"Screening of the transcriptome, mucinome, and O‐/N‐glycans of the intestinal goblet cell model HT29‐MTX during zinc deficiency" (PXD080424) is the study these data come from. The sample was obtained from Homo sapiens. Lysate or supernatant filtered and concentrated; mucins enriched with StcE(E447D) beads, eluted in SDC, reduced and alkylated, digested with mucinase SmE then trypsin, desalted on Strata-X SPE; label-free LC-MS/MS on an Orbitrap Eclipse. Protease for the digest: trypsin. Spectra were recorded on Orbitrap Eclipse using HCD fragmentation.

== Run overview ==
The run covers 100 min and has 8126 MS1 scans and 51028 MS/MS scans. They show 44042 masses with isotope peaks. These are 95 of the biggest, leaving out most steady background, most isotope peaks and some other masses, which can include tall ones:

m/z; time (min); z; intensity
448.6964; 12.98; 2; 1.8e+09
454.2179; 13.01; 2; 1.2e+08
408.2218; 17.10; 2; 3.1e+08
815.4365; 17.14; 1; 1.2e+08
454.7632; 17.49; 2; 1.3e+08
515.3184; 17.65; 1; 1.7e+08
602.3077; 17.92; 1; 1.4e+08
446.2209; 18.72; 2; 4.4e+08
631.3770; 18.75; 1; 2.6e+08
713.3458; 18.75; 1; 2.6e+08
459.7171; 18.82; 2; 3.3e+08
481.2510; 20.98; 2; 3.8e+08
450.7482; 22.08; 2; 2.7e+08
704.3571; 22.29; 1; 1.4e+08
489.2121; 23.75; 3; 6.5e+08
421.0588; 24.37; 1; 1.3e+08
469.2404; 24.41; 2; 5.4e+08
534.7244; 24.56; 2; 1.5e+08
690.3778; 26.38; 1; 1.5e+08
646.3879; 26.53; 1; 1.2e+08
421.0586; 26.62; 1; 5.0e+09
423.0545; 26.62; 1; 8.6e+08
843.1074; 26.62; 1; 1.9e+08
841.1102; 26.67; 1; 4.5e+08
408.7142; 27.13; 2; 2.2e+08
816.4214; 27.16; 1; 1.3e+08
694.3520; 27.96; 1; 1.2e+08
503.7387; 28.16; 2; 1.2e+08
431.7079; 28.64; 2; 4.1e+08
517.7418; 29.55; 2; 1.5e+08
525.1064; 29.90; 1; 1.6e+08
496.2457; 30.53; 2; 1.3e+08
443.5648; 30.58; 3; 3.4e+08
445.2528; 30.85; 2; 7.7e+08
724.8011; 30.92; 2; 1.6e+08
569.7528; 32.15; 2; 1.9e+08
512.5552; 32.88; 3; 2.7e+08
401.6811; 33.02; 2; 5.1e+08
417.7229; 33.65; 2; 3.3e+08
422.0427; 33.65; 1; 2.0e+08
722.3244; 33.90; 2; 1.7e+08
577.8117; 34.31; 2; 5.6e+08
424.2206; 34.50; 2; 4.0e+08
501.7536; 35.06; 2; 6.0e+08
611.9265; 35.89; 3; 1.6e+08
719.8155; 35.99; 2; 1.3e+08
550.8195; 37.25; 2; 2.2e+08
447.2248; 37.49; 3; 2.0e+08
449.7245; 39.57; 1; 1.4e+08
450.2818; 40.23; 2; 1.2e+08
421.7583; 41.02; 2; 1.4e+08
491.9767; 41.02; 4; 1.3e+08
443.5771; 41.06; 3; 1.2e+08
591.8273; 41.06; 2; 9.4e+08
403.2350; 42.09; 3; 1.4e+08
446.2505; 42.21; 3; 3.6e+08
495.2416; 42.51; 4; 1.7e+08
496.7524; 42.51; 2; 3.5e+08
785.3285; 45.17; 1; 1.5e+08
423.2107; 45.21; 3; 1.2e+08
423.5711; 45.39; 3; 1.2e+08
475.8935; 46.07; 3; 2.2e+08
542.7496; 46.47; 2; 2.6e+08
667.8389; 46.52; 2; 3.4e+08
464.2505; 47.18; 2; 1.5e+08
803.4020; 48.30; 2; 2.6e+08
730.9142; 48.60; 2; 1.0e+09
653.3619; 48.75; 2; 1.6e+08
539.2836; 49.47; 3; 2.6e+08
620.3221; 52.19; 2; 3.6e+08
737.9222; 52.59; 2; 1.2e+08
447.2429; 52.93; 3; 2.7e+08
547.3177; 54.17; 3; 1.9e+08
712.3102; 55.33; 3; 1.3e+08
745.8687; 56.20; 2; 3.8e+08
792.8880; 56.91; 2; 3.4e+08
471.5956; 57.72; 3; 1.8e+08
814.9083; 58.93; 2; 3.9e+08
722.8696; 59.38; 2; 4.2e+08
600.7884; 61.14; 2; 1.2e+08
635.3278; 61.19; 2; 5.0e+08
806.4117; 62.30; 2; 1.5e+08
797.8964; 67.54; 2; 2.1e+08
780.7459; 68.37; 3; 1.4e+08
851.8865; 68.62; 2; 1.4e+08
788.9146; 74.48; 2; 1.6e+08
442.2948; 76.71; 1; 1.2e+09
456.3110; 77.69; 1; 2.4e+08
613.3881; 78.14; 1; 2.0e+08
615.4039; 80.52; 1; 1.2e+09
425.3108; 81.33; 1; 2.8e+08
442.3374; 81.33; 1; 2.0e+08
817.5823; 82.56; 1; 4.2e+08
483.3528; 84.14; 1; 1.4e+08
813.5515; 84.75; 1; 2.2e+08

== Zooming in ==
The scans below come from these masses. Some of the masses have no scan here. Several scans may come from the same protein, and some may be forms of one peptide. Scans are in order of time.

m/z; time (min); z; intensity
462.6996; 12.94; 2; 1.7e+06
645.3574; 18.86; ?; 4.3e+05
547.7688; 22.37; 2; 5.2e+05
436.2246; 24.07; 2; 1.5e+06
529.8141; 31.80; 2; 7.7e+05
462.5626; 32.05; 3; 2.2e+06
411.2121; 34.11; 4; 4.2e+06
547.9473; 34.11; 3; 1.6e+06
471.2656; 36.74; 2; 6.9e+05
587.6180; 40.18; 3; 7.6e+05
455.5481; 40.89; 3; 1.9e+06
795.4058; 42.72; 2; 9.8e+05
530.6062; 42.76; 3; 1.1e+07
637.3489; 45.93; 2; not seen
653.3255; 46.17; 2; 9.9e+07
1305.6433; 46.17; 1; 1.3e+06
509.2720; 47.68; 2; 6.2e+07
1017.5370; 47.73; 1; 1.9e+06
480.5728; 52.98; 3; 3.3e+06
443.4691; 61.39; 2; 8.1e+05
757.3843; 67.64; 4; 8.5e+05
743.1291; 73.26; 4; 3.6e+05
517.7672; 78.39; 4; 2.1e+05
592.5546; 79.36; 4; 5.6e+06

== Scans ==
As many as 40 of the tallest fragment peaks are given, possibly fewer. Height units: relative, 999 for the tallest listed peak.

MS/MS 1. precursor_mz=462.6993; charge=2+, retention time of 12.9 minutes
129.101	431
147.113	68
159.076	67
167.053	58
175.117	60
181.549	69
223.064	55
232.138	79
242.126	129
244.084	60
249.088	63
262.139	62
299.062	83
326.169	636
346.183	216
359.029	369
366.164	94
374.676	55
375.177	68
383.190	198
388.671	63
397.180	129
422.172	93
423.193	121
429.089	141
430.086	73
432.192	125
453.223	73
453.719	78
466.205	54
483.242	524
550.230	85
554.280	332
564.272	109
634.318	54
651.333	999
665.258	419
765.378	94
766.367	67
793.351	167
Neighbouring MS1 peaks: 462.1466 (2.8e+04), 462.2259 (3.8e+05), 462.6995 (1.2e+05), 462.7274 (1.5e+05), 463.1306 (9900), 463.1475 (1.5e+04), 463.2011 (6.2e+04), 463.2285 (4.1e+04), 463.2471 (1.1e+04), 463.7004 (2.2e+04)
Candidate: MKDQC(cam)DK
Estimated probability: 0.99
Peak identities:
y(1) 147.11
y(2) 262.14
y(3) 422.17
y(4) 550.23
y(5) 665.26
y(6) 793.35
y(6) 2+ 397.18
y(1)-H2O 129.10
y(6)-NH3 2+ 388.67
Apparently also in the isolation window: ASNPAHNGR, charge 2, m/z 462.23; its peaks: b(2) 159.08, y(3) 346.18, y(4) 483.24, y(5) 554.28, y(6) 651.33, y(7) 765.38

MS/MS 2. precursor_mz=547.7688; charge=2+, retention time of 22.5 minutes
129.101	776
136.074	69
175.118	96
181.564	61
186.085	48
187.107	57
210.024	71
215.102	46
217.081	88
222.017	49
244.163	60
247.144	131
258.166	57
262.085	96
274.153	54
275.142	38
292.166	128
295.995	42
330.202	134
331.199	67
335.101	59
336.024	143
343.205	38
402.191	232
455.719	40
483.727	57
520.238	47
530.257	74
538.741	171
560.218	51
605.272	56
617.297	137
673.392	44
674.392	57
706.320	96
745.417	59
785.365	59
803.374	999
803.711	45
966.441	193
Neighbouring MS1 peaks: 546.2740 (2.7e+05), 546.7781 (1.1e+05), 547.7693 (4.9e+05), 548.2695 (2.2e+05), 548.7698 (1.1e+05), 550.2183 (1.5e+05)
Candidate: KYPTC(cam)NSPK
Estimated probability: 0.99
Peak identities:
y(2) 244.16
y(3) 331.20
y(5) 605.27
y(6) 706.32
y(7) 803.37
y(7) 2+ 402.19
y(8) 966.44
y(8) 2+ 483.73
b(2) 292.17
y(1)-H2O 129.10
y(7)-H2O 785.37
b(2)-H2O 274.15
b(2)-NH3 275.14
internal TC(cam) 262.09
internal PTC(cam)NS 560.22
immonium Y 136.07

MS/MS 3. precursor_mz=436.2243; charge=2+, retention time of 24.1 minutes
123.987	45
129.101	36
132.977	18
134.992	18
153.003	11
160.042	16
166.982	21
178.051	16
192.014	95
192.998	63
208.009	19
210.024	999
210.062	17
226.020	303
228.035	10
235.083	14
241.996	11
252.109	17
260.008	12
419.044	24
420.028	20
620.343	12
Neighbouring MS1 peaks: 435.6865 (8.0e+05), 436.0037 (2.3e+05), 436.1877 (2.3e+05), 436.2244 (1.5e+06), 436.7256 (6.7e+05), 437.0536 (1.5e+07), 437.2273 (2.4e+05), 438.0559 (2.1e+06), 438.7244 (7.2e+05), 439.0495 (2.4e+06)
Candidate: NHAAPFSK
Estimated probability: 0.60
Peak identities:
y(6) 620.34
b(2) 252.11
y(1)-H2O 129.10
b(2)-NH3 235.08

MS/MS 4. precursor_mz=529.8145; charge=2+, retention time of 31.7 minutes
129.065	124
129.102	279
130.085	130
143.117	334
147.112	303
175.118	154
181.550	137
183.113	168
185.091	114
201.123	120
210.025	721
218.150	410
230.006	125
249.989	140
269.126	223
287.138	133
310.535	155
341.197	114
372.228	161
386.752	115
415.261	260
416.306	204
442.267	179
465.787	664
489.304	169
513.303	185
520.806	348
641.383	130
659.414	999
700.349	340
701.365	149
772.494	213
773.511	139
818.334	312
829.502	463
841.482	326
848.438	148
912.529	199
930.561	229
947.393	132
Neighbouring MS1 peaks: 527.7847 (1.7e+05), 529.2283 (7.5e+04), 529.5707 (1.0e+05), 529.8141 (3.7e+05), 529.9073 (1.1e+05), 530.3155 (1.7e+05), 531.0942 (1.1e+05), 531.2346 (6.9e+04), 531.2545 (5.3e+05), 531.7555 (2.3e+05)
Candidate: no peptide assigned

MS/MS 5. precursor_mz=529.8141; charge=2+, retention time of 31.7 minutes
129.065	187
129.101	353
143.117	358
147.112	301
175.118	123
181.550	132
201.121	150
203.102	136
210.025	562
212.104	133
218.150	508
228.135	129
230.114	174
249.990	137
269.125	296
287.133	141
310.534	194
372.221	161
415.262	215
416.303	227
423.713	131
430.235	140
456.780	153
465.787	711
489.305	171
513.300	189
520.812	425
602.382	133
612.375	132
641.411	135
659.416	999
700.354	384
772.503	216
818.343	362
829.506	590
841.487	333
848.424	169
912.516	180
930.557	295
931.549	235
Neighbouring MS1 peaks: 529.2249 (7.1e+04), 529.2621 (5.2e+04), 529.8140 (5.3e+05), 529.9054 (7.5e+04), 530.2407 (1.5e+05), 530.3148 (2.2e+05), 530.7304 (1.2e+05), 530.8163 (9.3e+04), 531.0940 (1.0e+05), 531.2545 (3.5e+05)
Candidate: QTLSQVLAAK
Estimated probability: 0.90
Peak identities:
y(1) 147.11
y(2) 218.15
y(8) 829.51
y(8) 2+ 415.26
y(9) 930.56
y(9) 2+ 465.79
b(2) 230.11
b(4) 430.24
b(8) 841.49
b(9) 912.52
y(1)-H2O 129.10
y(2)-NH3 201.12
y(6)-NH3 612.38
y(9)-H2O 2+ 456.78
b(2)-H2O 212.10
prec-H2O 2+ 520.81
internal QV 228.14

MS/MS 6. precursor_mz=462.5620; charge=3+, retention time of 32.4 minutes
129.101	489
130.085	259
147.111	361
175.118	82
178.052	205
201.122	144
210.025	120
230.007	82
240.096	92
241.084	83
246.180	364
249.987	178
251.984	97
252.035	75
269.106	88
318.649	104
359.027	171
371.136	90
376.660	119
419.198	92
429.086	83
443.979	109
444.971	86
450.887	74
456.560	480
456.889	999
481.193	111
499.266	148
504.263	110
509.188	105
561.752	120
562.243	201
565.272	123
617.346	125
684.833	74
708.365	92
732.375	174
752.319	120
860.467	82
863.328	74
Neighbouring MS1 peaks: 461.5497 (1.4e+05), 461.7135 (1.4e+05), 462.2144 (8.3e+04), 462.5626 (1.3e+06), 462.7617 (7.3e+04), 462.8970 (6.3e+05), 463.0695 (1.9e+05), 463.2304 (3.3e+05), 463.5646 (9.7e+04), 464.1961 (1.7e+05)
Candidate: QEMHKDLEEVK
Estimated probability: 0.99
Peak identities:
y(1) 147.11
y(2) 246.18
y(4) 504.26
y(5) 617.35
y(6) 732.38
y(7) 860.47
y(8) 2+ 499.27
y(1)-H2O 129.10
y(1)-NH3 130.09
b(2)-H2O 240.10
b(3)-H2O 371.14
b(5)-H2O 2+ 318.65
prec-H2O 3+ 456.56
prec-NH3 3+ 456.89
internal MH 269.11

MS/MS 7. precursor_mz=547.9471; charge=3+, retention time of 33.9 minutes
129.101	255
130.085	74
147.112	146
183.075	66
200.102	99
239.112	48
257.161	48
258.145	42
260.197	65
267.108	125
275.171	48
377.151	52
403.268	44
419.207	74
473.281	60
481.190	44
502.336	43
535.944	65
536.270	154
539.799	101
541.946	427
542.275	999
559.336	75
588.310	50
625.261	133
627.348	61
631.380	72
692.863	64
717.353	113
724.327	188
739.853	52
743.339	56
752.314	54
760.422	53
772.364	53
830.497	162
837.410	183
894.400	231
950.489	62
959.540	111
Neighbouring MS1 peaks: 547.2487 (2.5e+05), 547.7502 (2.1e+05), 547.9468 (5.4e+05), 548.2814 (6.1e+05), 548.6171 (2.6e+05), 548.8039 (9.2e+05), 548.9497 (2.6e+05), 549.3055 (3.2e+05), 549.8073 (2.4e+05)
Relative to scan 6, this peptide measures about 256.16 Da heavier. Recurring here: that scan's y(1). Moved by the same mass, divided by the ion's charge: that scan's y(2) to 502.34 (y(4) here), y(4) to 760.42 (y(6) here), y(8) 2+ to 627.35 (y(10) 2+ here).
Candidate: QEMHKDLEEVKQK
Estimated probability: 0.99
Peak identities:
y(1) 147.11
y(2) 275.17
y(3) 403.27
y(4) 502.34
y(5) 631.38
y(6) 760.42
y(10) 2+ 627.35
y(11) 2+ 692.86
y(1)-H2O 129.10
y(1)-NH3 130.09
y(2)-H2O 257.16
y(2)-NH3 258.15
b(12)-NH3 2+ 739.85
prec-H2O 3+ 541.95
prec-NH3 3+ 542.28
Apparently also in the isolation window: HETQEVLIK, charge 2, m/z 548.80; its peaks: y(2) 260.20, b(2) 267.11, b(5) 625.26, b(6) 724.33, y(7) 830.50, b(7) 837.41, y(8) 959.54

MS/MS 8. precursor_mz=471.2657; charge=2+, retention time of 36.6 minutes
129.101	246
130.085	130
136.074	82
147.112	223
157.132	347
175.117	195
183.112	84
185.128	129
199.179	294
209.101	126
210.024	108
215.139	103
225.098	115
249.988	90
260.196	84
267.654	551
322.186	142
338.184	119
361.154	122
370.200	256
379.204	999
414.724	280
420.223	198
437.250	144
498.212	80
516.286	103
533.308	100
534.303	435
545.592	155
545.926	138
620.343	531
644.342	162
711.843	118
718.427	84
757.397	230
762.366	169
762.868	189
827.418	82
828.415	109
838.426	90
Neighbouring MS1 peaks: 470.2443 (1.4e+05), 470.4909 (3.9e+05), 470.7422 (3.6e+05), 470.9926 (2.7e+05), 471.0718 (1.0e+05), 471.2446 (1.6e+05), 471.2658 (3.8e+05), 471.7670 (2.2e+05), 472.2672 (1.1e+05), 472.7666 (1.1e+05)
Candidate: HAIC(cam)SLLK
Estimated probability: 0.90
Peak identities:
y(1) 147.11
y(2) 260.20
y(5) 620.34
b(2) 209.10
b(3) 322.19
y(1)-H2O 129.10
y(1)-NH3 130.09

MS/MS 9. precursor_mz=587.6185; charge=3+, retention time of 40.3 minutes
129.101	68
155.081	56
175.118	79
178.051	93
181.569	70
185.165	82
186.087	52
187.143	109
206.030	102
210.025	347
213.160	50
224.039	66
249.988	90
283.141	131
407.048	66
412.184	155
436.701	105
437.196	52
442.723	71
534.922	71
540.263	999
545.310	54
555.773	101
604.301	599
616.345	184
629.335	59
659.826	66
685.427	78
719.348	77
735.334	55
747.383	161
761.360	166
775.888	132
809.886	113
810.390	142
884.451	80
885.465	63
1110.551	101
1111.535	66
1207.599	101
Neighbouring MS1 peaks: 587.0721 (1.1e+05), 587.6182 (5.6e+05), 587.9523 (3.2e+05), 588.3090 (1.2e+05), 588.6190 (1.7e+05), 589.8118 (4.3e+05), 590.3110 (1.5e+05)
Candidate: AAPGQEPPEHMAELQR
Estimated probability: 0.99
Peak identities:
y(1) 175.12
y(4) 545.31
y(5) 616.35
y(6) 747.38
y(7) 884.45
y(7) 2+ 442.72
y(9) 1110.55
y(9) 2+ 555.77
y(10) 1207.60
y(10) 2+ 604.30
y(13) 2+ 761.36
y(14) 2+ 809.89
y(14) 3+ 540.26
y(11)-H2O 2+ 659.83
internal PGQ 283.14
internal PGQE 412.18
y(14) 2+ M+1 810.39

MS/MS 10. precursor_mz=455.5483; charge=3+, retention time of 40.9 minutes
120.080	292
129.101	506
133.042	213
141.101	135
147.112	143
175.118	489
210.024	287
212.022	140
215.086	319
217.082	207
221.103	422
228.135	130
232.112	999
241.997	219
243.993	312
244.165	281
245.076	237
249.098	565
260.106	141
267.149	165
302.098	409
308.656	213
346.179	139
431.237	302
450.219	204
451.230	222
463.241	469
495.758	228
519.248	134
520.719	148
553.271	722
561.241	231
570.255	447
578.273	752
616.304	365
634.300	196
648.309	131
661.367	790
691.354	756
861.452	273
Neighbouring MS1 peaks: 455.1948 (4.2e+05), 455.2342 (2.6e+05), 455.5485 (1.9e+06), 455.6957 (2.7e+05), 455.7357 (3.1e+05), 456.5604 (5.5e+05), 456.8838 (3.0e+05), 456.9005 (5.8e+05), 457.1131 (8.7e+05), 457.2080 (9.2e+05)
Candidate: C(cam)VDEGLLDC(cam)KR
Estimated probability: 0.99
Peak identities:
y(1) 175.12
y(3) 463.24
y(4) 578.27
y(5) 691.35
y(5) 2+ 346.18
y(7) 861.45
y(7) 2+ 431.24
y(8) 2+ 495.76
y(9) 2+ 553.27
b(2) 260.11
y(4)-NH3 561.24
a(1) 133.04
a(2) 232.11
internal DE-CO 217.08
internal DE 245.08
internal DEG 302.10

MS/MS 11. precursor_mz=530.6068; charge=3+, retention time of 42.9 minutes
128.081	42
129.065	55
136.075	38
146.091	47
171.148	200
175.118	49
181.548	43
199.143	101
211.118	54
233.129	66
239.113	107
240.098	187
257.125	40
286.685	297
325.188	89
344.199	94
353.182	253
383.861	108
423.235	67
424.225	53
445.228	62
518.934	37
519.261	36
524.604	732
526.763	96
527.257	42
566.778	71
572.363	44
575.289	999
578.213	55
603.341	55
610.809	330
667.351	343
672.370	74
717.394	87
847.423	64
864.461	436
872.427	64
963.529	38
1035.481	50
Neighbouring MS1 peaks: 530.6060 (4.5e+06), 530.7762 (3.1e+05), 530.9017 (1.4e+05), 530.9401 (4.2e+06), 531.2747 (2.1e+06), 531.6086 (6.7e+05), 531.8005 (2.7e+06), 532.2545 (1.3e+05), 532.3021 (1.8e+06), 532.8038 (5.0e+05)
Candidate: QQLAPYSDDLRQR
Estimated probability: 0.99
Peak identities:
y(1) 175.12
y(4) 572.36
y(4) 2+ 286.69
y(5) 2+ 344.20
y(7) 2+ 445.23
y(8) 2+ 526.76
y(9) 2+ 575.29
y(10) 2+ 610.81
y(11) 2+ 667.35
b(2) 257.13
y(7)-NH3 872.43
y(8)-NH3 1035.48
y(9)-NH3 2+ 566.78
b(2)-H2O 239.11
b(2)-NH3 240.10
b(3)-NH3 353.18
b(4)-H2O 423.24
b(4)-NH3 424.23
prec-H2O 3+ 524.60
internal PYSDD 578.21
immonium Y 136.08

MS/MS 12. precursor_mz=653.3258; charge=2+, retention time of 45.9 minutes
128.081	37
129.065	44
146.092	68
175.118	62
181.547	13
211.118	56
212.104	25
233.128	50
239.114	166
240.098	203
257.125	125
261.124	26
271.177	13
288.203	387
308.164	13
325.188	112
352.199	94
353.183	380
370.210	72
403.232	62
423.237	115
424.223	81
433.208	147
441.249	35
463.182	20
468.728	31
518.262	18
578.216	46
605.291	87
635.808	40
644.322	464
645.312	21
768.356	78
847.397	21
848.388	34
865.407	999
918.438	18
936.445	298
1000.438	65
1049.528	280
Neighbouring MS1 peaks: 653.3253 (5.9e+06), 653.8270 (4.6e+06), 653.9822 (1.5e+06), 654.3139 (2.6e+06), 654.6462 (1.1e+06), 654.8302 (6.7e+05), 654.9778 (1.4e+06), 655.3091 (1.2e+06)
Compared with scan 11, this peptide measures about 284.16 Da lighter. The peaks in common include that scan's b(2) and y(1). Shifted by that mass, divided by the ion's charge: scan 11's y(4) to 288.20 (y(2) here), y(9) 2+ to 433.21 (y(7) 2+ here), y(10) 2+ to 468.73 (y(8) 2+ here).
Candidate: QQLAPYSDDLR
Estimated probability: 0.99
Peak identities:
y(1) 175.12
y(2) 288.20
y(3) 403.23
y(4) 518.26
y(5) 605.29
y(6) 768.36
y(7) 865.41
y(7) 2+ 433.21
y(8) 936.45
y(8) 2+ 468.73
y(9) 1049.53
b(2) 257.13
b(3) 370.21
b(4) 441.25
y(2)-NH3 271.18
y(7)-H2O 847.40
y(7)-NH3 848.39
y(8)-H2O 918.44
b(2)-H2O 239.11
b(2)-NH3 240.10
b(3)-H2O 352.20
b(3)-NH3 353.18
b(4)-H2O 423.24
b(4)-NH3 424.22
b(9)-H2O 1000.44
prec-H2O 2+ 644.32
internal PY-CO 233.13
internal PY 261.12
internal PYSD 463.18
internal PYSDD 578.22

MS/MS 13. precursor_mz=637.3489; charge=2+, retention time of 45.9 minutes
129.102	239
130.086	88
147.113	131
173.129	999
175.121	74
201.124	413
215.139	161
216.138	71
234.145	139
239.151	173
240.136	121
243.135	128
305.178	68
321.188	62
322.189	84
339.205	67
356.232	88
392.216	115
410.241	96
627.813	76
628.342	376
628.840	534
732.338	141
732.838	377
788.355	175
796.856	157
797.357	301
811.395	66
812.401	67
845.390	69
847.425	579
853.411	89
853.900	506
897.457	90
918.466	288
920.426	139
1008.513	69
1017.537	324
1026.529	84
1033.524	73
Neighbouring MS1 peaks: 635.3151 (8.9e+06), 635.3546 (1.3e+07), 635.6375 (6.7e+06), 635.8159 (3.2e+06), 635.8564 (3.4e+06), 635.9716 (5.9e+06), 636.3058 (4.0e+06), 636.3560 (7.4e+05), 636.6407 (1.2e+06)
Candidate: QKVAPLGEEFR
Estimated probability: 0.99
Peak identities:
y(1) 175.12
y(2) 322.19
y(7) 847.43
y(8) 918.47
y(9) 1017.54
b(3) 356.23
b(2)-H2O 239.15
b(2)-NH3 240.14
b(3)-NH3 339.21
b(4)-NH3 410.24
prec-H2O 2+ 628.34
prec-NH3 2+ 628.84

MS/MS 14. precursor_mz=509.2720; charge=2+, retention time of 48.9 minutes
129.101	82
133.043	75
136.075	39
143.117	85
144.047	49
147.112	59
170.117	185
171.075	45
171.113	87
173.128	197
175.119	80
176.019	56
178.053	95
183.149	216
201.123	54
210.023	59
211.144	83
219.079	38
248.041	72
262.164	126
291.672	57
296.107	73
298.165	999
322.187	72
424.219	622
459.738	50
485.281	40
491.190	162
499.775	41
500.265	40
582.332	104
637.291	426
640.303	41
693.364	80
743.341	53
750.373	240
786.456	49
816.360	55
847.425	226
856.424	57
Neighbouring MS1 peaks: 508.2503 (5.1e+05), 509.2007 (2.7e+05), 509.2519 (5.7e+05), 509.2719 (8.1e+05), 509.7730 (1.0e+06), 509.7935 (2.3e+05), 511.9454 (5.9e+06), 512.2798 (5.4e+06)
Against scan 13, this peptide measures about 256.15 Da lighter. The peaks in common include scan 13's y(1), y(2) and y(7).
Candidate: VAPLGEEFR
Estimated probability: 0.99
Peak identities:
y(1) 175.12
y(2) 322.19
y(5) 637.29
y(6) 750.37
y(7) 847.43
y(7) 2+ 424.22
y(8) 2+ 459.74
b(2) 171.11
a(2) 143.12
prec-H2O 2+ 500.27

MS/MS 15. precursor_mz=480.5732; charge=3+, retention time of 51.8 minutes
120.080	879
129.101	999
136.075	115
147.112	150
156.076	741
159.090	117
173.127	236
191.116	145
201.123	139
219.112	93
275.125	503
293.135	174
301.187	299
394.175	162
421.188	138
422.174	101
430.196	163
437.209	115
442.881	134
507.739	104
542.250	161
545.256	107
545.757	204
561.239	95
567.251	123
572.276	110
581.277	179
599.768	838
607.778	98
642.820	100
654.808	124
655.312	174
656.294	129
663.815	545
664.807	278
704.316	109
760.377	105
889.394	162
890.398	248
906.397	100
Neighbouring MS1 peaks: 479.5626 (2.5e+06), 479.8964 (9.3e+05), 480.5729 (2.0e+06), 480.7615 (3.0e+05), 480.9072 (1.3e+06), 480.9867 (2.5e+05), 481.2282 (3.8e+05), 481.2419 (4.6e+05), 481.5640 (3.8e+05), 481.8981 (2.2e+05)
Candidate: no reliable match

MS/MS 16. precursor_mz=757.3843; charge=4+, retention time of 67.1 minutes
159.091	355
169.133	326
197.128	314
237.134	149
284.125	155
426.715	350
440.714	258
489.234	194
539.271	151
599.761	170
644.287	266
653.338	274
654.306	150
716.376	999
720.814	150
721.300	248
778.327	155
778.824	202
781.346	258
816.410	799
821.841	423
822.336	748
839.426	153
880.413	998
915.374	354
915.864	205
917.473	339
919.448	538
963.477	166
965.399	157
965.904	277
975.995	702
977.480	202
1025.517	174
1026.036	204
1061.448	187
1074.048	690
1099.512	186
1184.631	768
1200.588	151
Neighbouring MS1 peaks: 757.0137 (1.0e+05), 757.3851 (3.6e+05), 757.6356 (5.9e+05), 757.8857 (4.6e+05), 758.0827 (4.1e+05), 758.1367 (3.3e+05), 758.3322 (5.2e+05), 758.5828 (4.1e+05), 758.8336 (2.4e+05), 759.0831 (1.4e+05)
Candidate: VHKEDDGVPVIC(cam)QVEHPAVTGNLQTQR
Estimated probability: 0.90
Peak identities:
y(8) 917.47
y(11) 1184.63
y(15) 2+ 839.43
y(16) 2+ 919.45
y(17) 2+ 976.00
y(18) 2+ 1025.52
y(19) 2+ 1074.05
y(19) 3+ 716.38
b(2) 237.13
b(7) 781.35
b(8) 880.41
b(8) 2+ 440.71
b(9) 977.48
b(9) 2+ 489.23
y(22)-H2O 2+ 1200.59
internal VP-CO 169.13
internal VP 197.13

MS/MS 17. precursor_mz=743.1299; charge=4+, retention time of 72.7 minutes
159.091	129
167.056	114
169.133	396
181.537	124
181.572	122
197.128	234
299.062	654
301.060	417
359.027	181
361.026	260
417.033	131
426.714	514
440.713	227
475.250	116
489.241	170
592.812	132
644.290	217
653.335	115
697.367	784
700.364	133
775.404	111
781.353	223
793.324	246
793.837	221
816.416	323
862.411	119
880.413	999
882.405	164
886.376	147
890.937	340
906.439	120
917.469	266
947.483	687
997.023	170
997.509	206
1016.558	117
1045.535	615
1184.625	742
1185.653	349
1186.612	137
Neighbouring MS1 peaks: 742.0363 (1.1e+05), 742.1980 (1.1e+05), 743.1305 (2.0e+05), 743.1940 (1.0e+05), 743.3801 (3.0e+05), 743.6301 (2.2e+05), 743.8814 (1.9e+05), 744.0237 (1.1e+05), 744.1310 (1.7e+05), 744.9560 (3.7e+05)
Relative to scan 16, the neutral mass is about 57.02 Da lighter. The peaks in common include scan 16's b(7), b(8), b(8) 2+, b(9) 2+, y(8) and y(11). Shifted by that mass, divided by the ion's charge: scan 16's y(16) 2+ to 890.94, y(17) 2+ to 947.48, y(18) 2+ to 997.02, y(19) 2+ to 1045.54, y(19) 3+ to 697.37.
Candidate: VHKEDDGVPVICQVEHPAVTGNLQTQR
Estimated probability: 0.90
Peak identities:
y(8) 917.47
y(9) 1016.56
y(11) 1184.63
y(11) 2+ 592.81
y(14) 2+ 775.40
y(16) 2+ 890.94
y(17) 2+ 947.48
y(18) 2+ 997.02
y(19) 2+ 1045.54
y(19) 3+ 697.37
b(7) 781.35
b(8) 880.41
b(8) 2+ 440.71
b(9) 2+ 489.24
b(8)-H2O 862.41
internal VP-CO 169.13
internal VP 197.13

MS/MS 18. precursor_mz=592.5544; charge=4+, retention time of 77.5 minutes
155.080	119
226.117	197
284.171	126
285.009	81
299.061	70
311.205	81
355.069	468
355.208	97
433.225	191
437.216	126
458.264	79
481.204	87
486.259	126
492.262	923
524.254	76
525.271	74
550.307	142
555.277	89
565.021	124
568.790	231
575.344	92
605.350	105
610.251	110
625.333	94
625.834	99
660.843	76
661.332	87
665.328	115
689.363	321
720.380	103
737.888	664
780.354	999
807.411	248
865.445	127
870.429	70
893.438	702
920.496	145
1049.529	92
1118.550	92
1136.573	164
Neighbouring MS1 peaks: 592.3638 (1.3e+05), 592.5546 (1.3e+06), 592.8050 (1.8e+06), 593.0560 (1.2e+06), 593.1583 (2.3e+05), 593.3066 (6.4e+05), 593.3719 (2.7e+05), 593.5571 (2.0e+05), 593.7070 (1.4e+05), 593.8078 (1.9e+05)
Candidate: AVEHLDDLPGALSELSDLHAHK
Estimated probability: 0.99
Peak identities:
y(2) 284.17
y(3) 355.21
y(4) 492.26
y(5) 605.35
y(6) 720.38
y(7) 807.41
y(8) 920.50
y(9) 1049.53
y(9) 2+ 525.27
y(10) 1136.57
y(10) 2+ 568.79
y(11) 2+ 625.33
y(12) 2+ 660.84
y(13) 2+ 689.36
y(14) 2+ 737.89
b(4) 437.22
b(5) 550.31
b(6) 665.33
b(7) 780.35
b(8) 893.44
b(10) 2+ 524.25
b(11) 1118.55
a(8) 865.45
internal PG 155.08
internal PGA 226.12
internal HLDD 481.20
internal PGALSE 555.28
y(11) 2+ M+1 625.83

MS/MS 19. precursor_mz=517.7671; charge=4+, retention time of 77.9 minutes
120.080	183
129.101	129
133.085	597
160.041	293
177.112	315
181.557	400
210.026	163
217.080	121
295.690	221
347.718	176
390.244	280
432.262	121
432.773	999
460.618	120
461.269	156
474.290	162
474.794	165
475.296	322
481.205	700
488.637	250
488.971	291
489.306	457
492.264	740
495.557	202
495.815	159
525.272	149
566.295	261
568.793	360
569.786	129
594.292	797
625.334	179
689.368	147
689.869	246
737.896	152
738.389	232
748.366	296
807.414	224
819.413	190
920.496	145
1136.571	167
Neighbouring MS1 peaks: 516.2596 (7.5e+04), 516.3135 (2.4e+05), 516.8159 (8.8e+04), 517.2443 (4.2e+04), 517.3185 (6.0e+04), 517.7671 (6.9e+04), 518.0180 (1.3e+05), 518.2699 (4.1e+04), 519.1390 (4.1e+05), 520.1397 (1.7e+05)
Compared with scan 18, this peptide measures about 299.15 Da lighter. Shared peaks include that scan's y(7), y(8), y(9) 2+, y(10), y(10) 2+, y(11) 2+, y(13) 2+ and y(14) 2+. Moved by the same mass: scan 18's b(7) to 481.21 (b(4) here), b(8) to 594.29 (b(5) here), b(11) to 819.41 (b(8) here).
Candidate: HLDDLPGALSELSDLHAHK
Estimated probability: 0.99
Peak identities:
y(4) 492.26
y(7) 807.41
y(8) 920.50
y(9) 2+ 525.27
y(10) 1136.57
y(10) 2+ 568.79
y(11) 2+ 625.33
y(13) 2+ 689.37
y(14) 2+ 737.90
b(4) 481.21
b(5) 594.29
b(7) 748.37
b(8) 819.41
y(1)-H2O 129.10
a(5) 566.30
y(13) 2+ M+1 689.87

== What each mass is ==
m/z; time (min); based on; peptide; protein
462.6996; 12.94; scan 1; MKDQC(cam)DK; CLU
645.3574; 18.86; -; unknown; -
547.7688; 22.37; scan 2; KYPTC(cam)NSPK; PTPRZ1
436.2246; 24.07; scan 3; NHAAPFSK (uncertain); HSPH1 (or a close relative), if the peptide is right
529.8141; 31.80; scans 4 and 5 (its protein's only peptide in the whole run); QTLSQVLAAK; TPD52 (rests on one peptide)
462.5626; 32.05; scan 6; QEMHKDLEEVK; APOA1 of Bos taurus, a contaminant
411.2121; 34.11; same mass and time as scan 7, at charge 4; QEMHKDLEEVKQK; APOA1 of Bos taurus, a contaminant
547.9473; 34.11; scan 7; QEMHKDLEEVKQK; APOA1 of Bos taurus, a contaminant
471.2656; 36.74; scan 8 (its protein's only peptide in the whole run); HAIC(cam)SLLK; RACGAP1 (rests on one peptide)
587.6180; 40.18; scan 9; AAPGQEPPEHMAELQR; QSOX1
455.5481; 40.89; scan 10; C(cam)VDEGLLDC(cam)KR; AGMAT
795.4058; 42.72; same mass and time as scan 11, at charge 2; QQLAPYSDDLRQR; APOA1 of Bos taurus, a contaminant
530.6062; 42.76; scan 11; QQLAPYSDDLRQR; APOA1 of Bos taurus, a contaminant
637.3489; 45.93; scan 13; QKVAPLGEEFR; APOA1 of Bos taurus, a contaminant
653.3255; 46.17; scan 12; QQLAPYSDDLR; APOA1 of Bos taurus, a contaminant
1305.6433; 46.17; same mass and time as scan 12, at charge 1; QQLAPYSDDLR; APOA1 of Bos taurus, a contaminant
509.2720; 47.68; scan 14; VAPLGEEFR; APOA1 of Bos taurus, a contaminant
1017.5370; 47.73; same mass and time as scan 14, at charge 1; VAPLGEEFR; APOA1 of Bos taurus, a contaminant
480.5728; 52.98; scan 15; unknown; -
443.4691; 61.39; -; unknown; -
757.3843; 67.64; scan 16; VHKEDDGVPVIC(cam)QVEHPAVTGNLQTQR; CADM1
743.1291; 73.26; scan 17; VHKEDDGVPVICQVEHPAVTGNLQTQR; CADM1
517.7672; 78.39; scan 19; HLDDLPGALSELSDLHAHK; HBA of Bos taurus (or a close relative), a contaminant
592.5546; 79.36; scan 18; AVEHLDDLPGALSELSDLHAHK; HBA of Bos taurus (or a close relative), a contaminant

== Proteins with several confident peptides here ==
- Scans 6, 7, 11, 12, 13 and 14: 6 peptides of Apolipoprotein A-I (APOA1, P15497, Bos taurus), a common contaminant. These scans cover residues 107-119, 140-150 and 184-196 of its 265 residues.
- Scans 18 and 19: 2 peptides of Hemoglobin subunit alpha (HBA, P01966, Bos taurus), a common contaminant. These scans cover residues 70-91 of its 142 residues.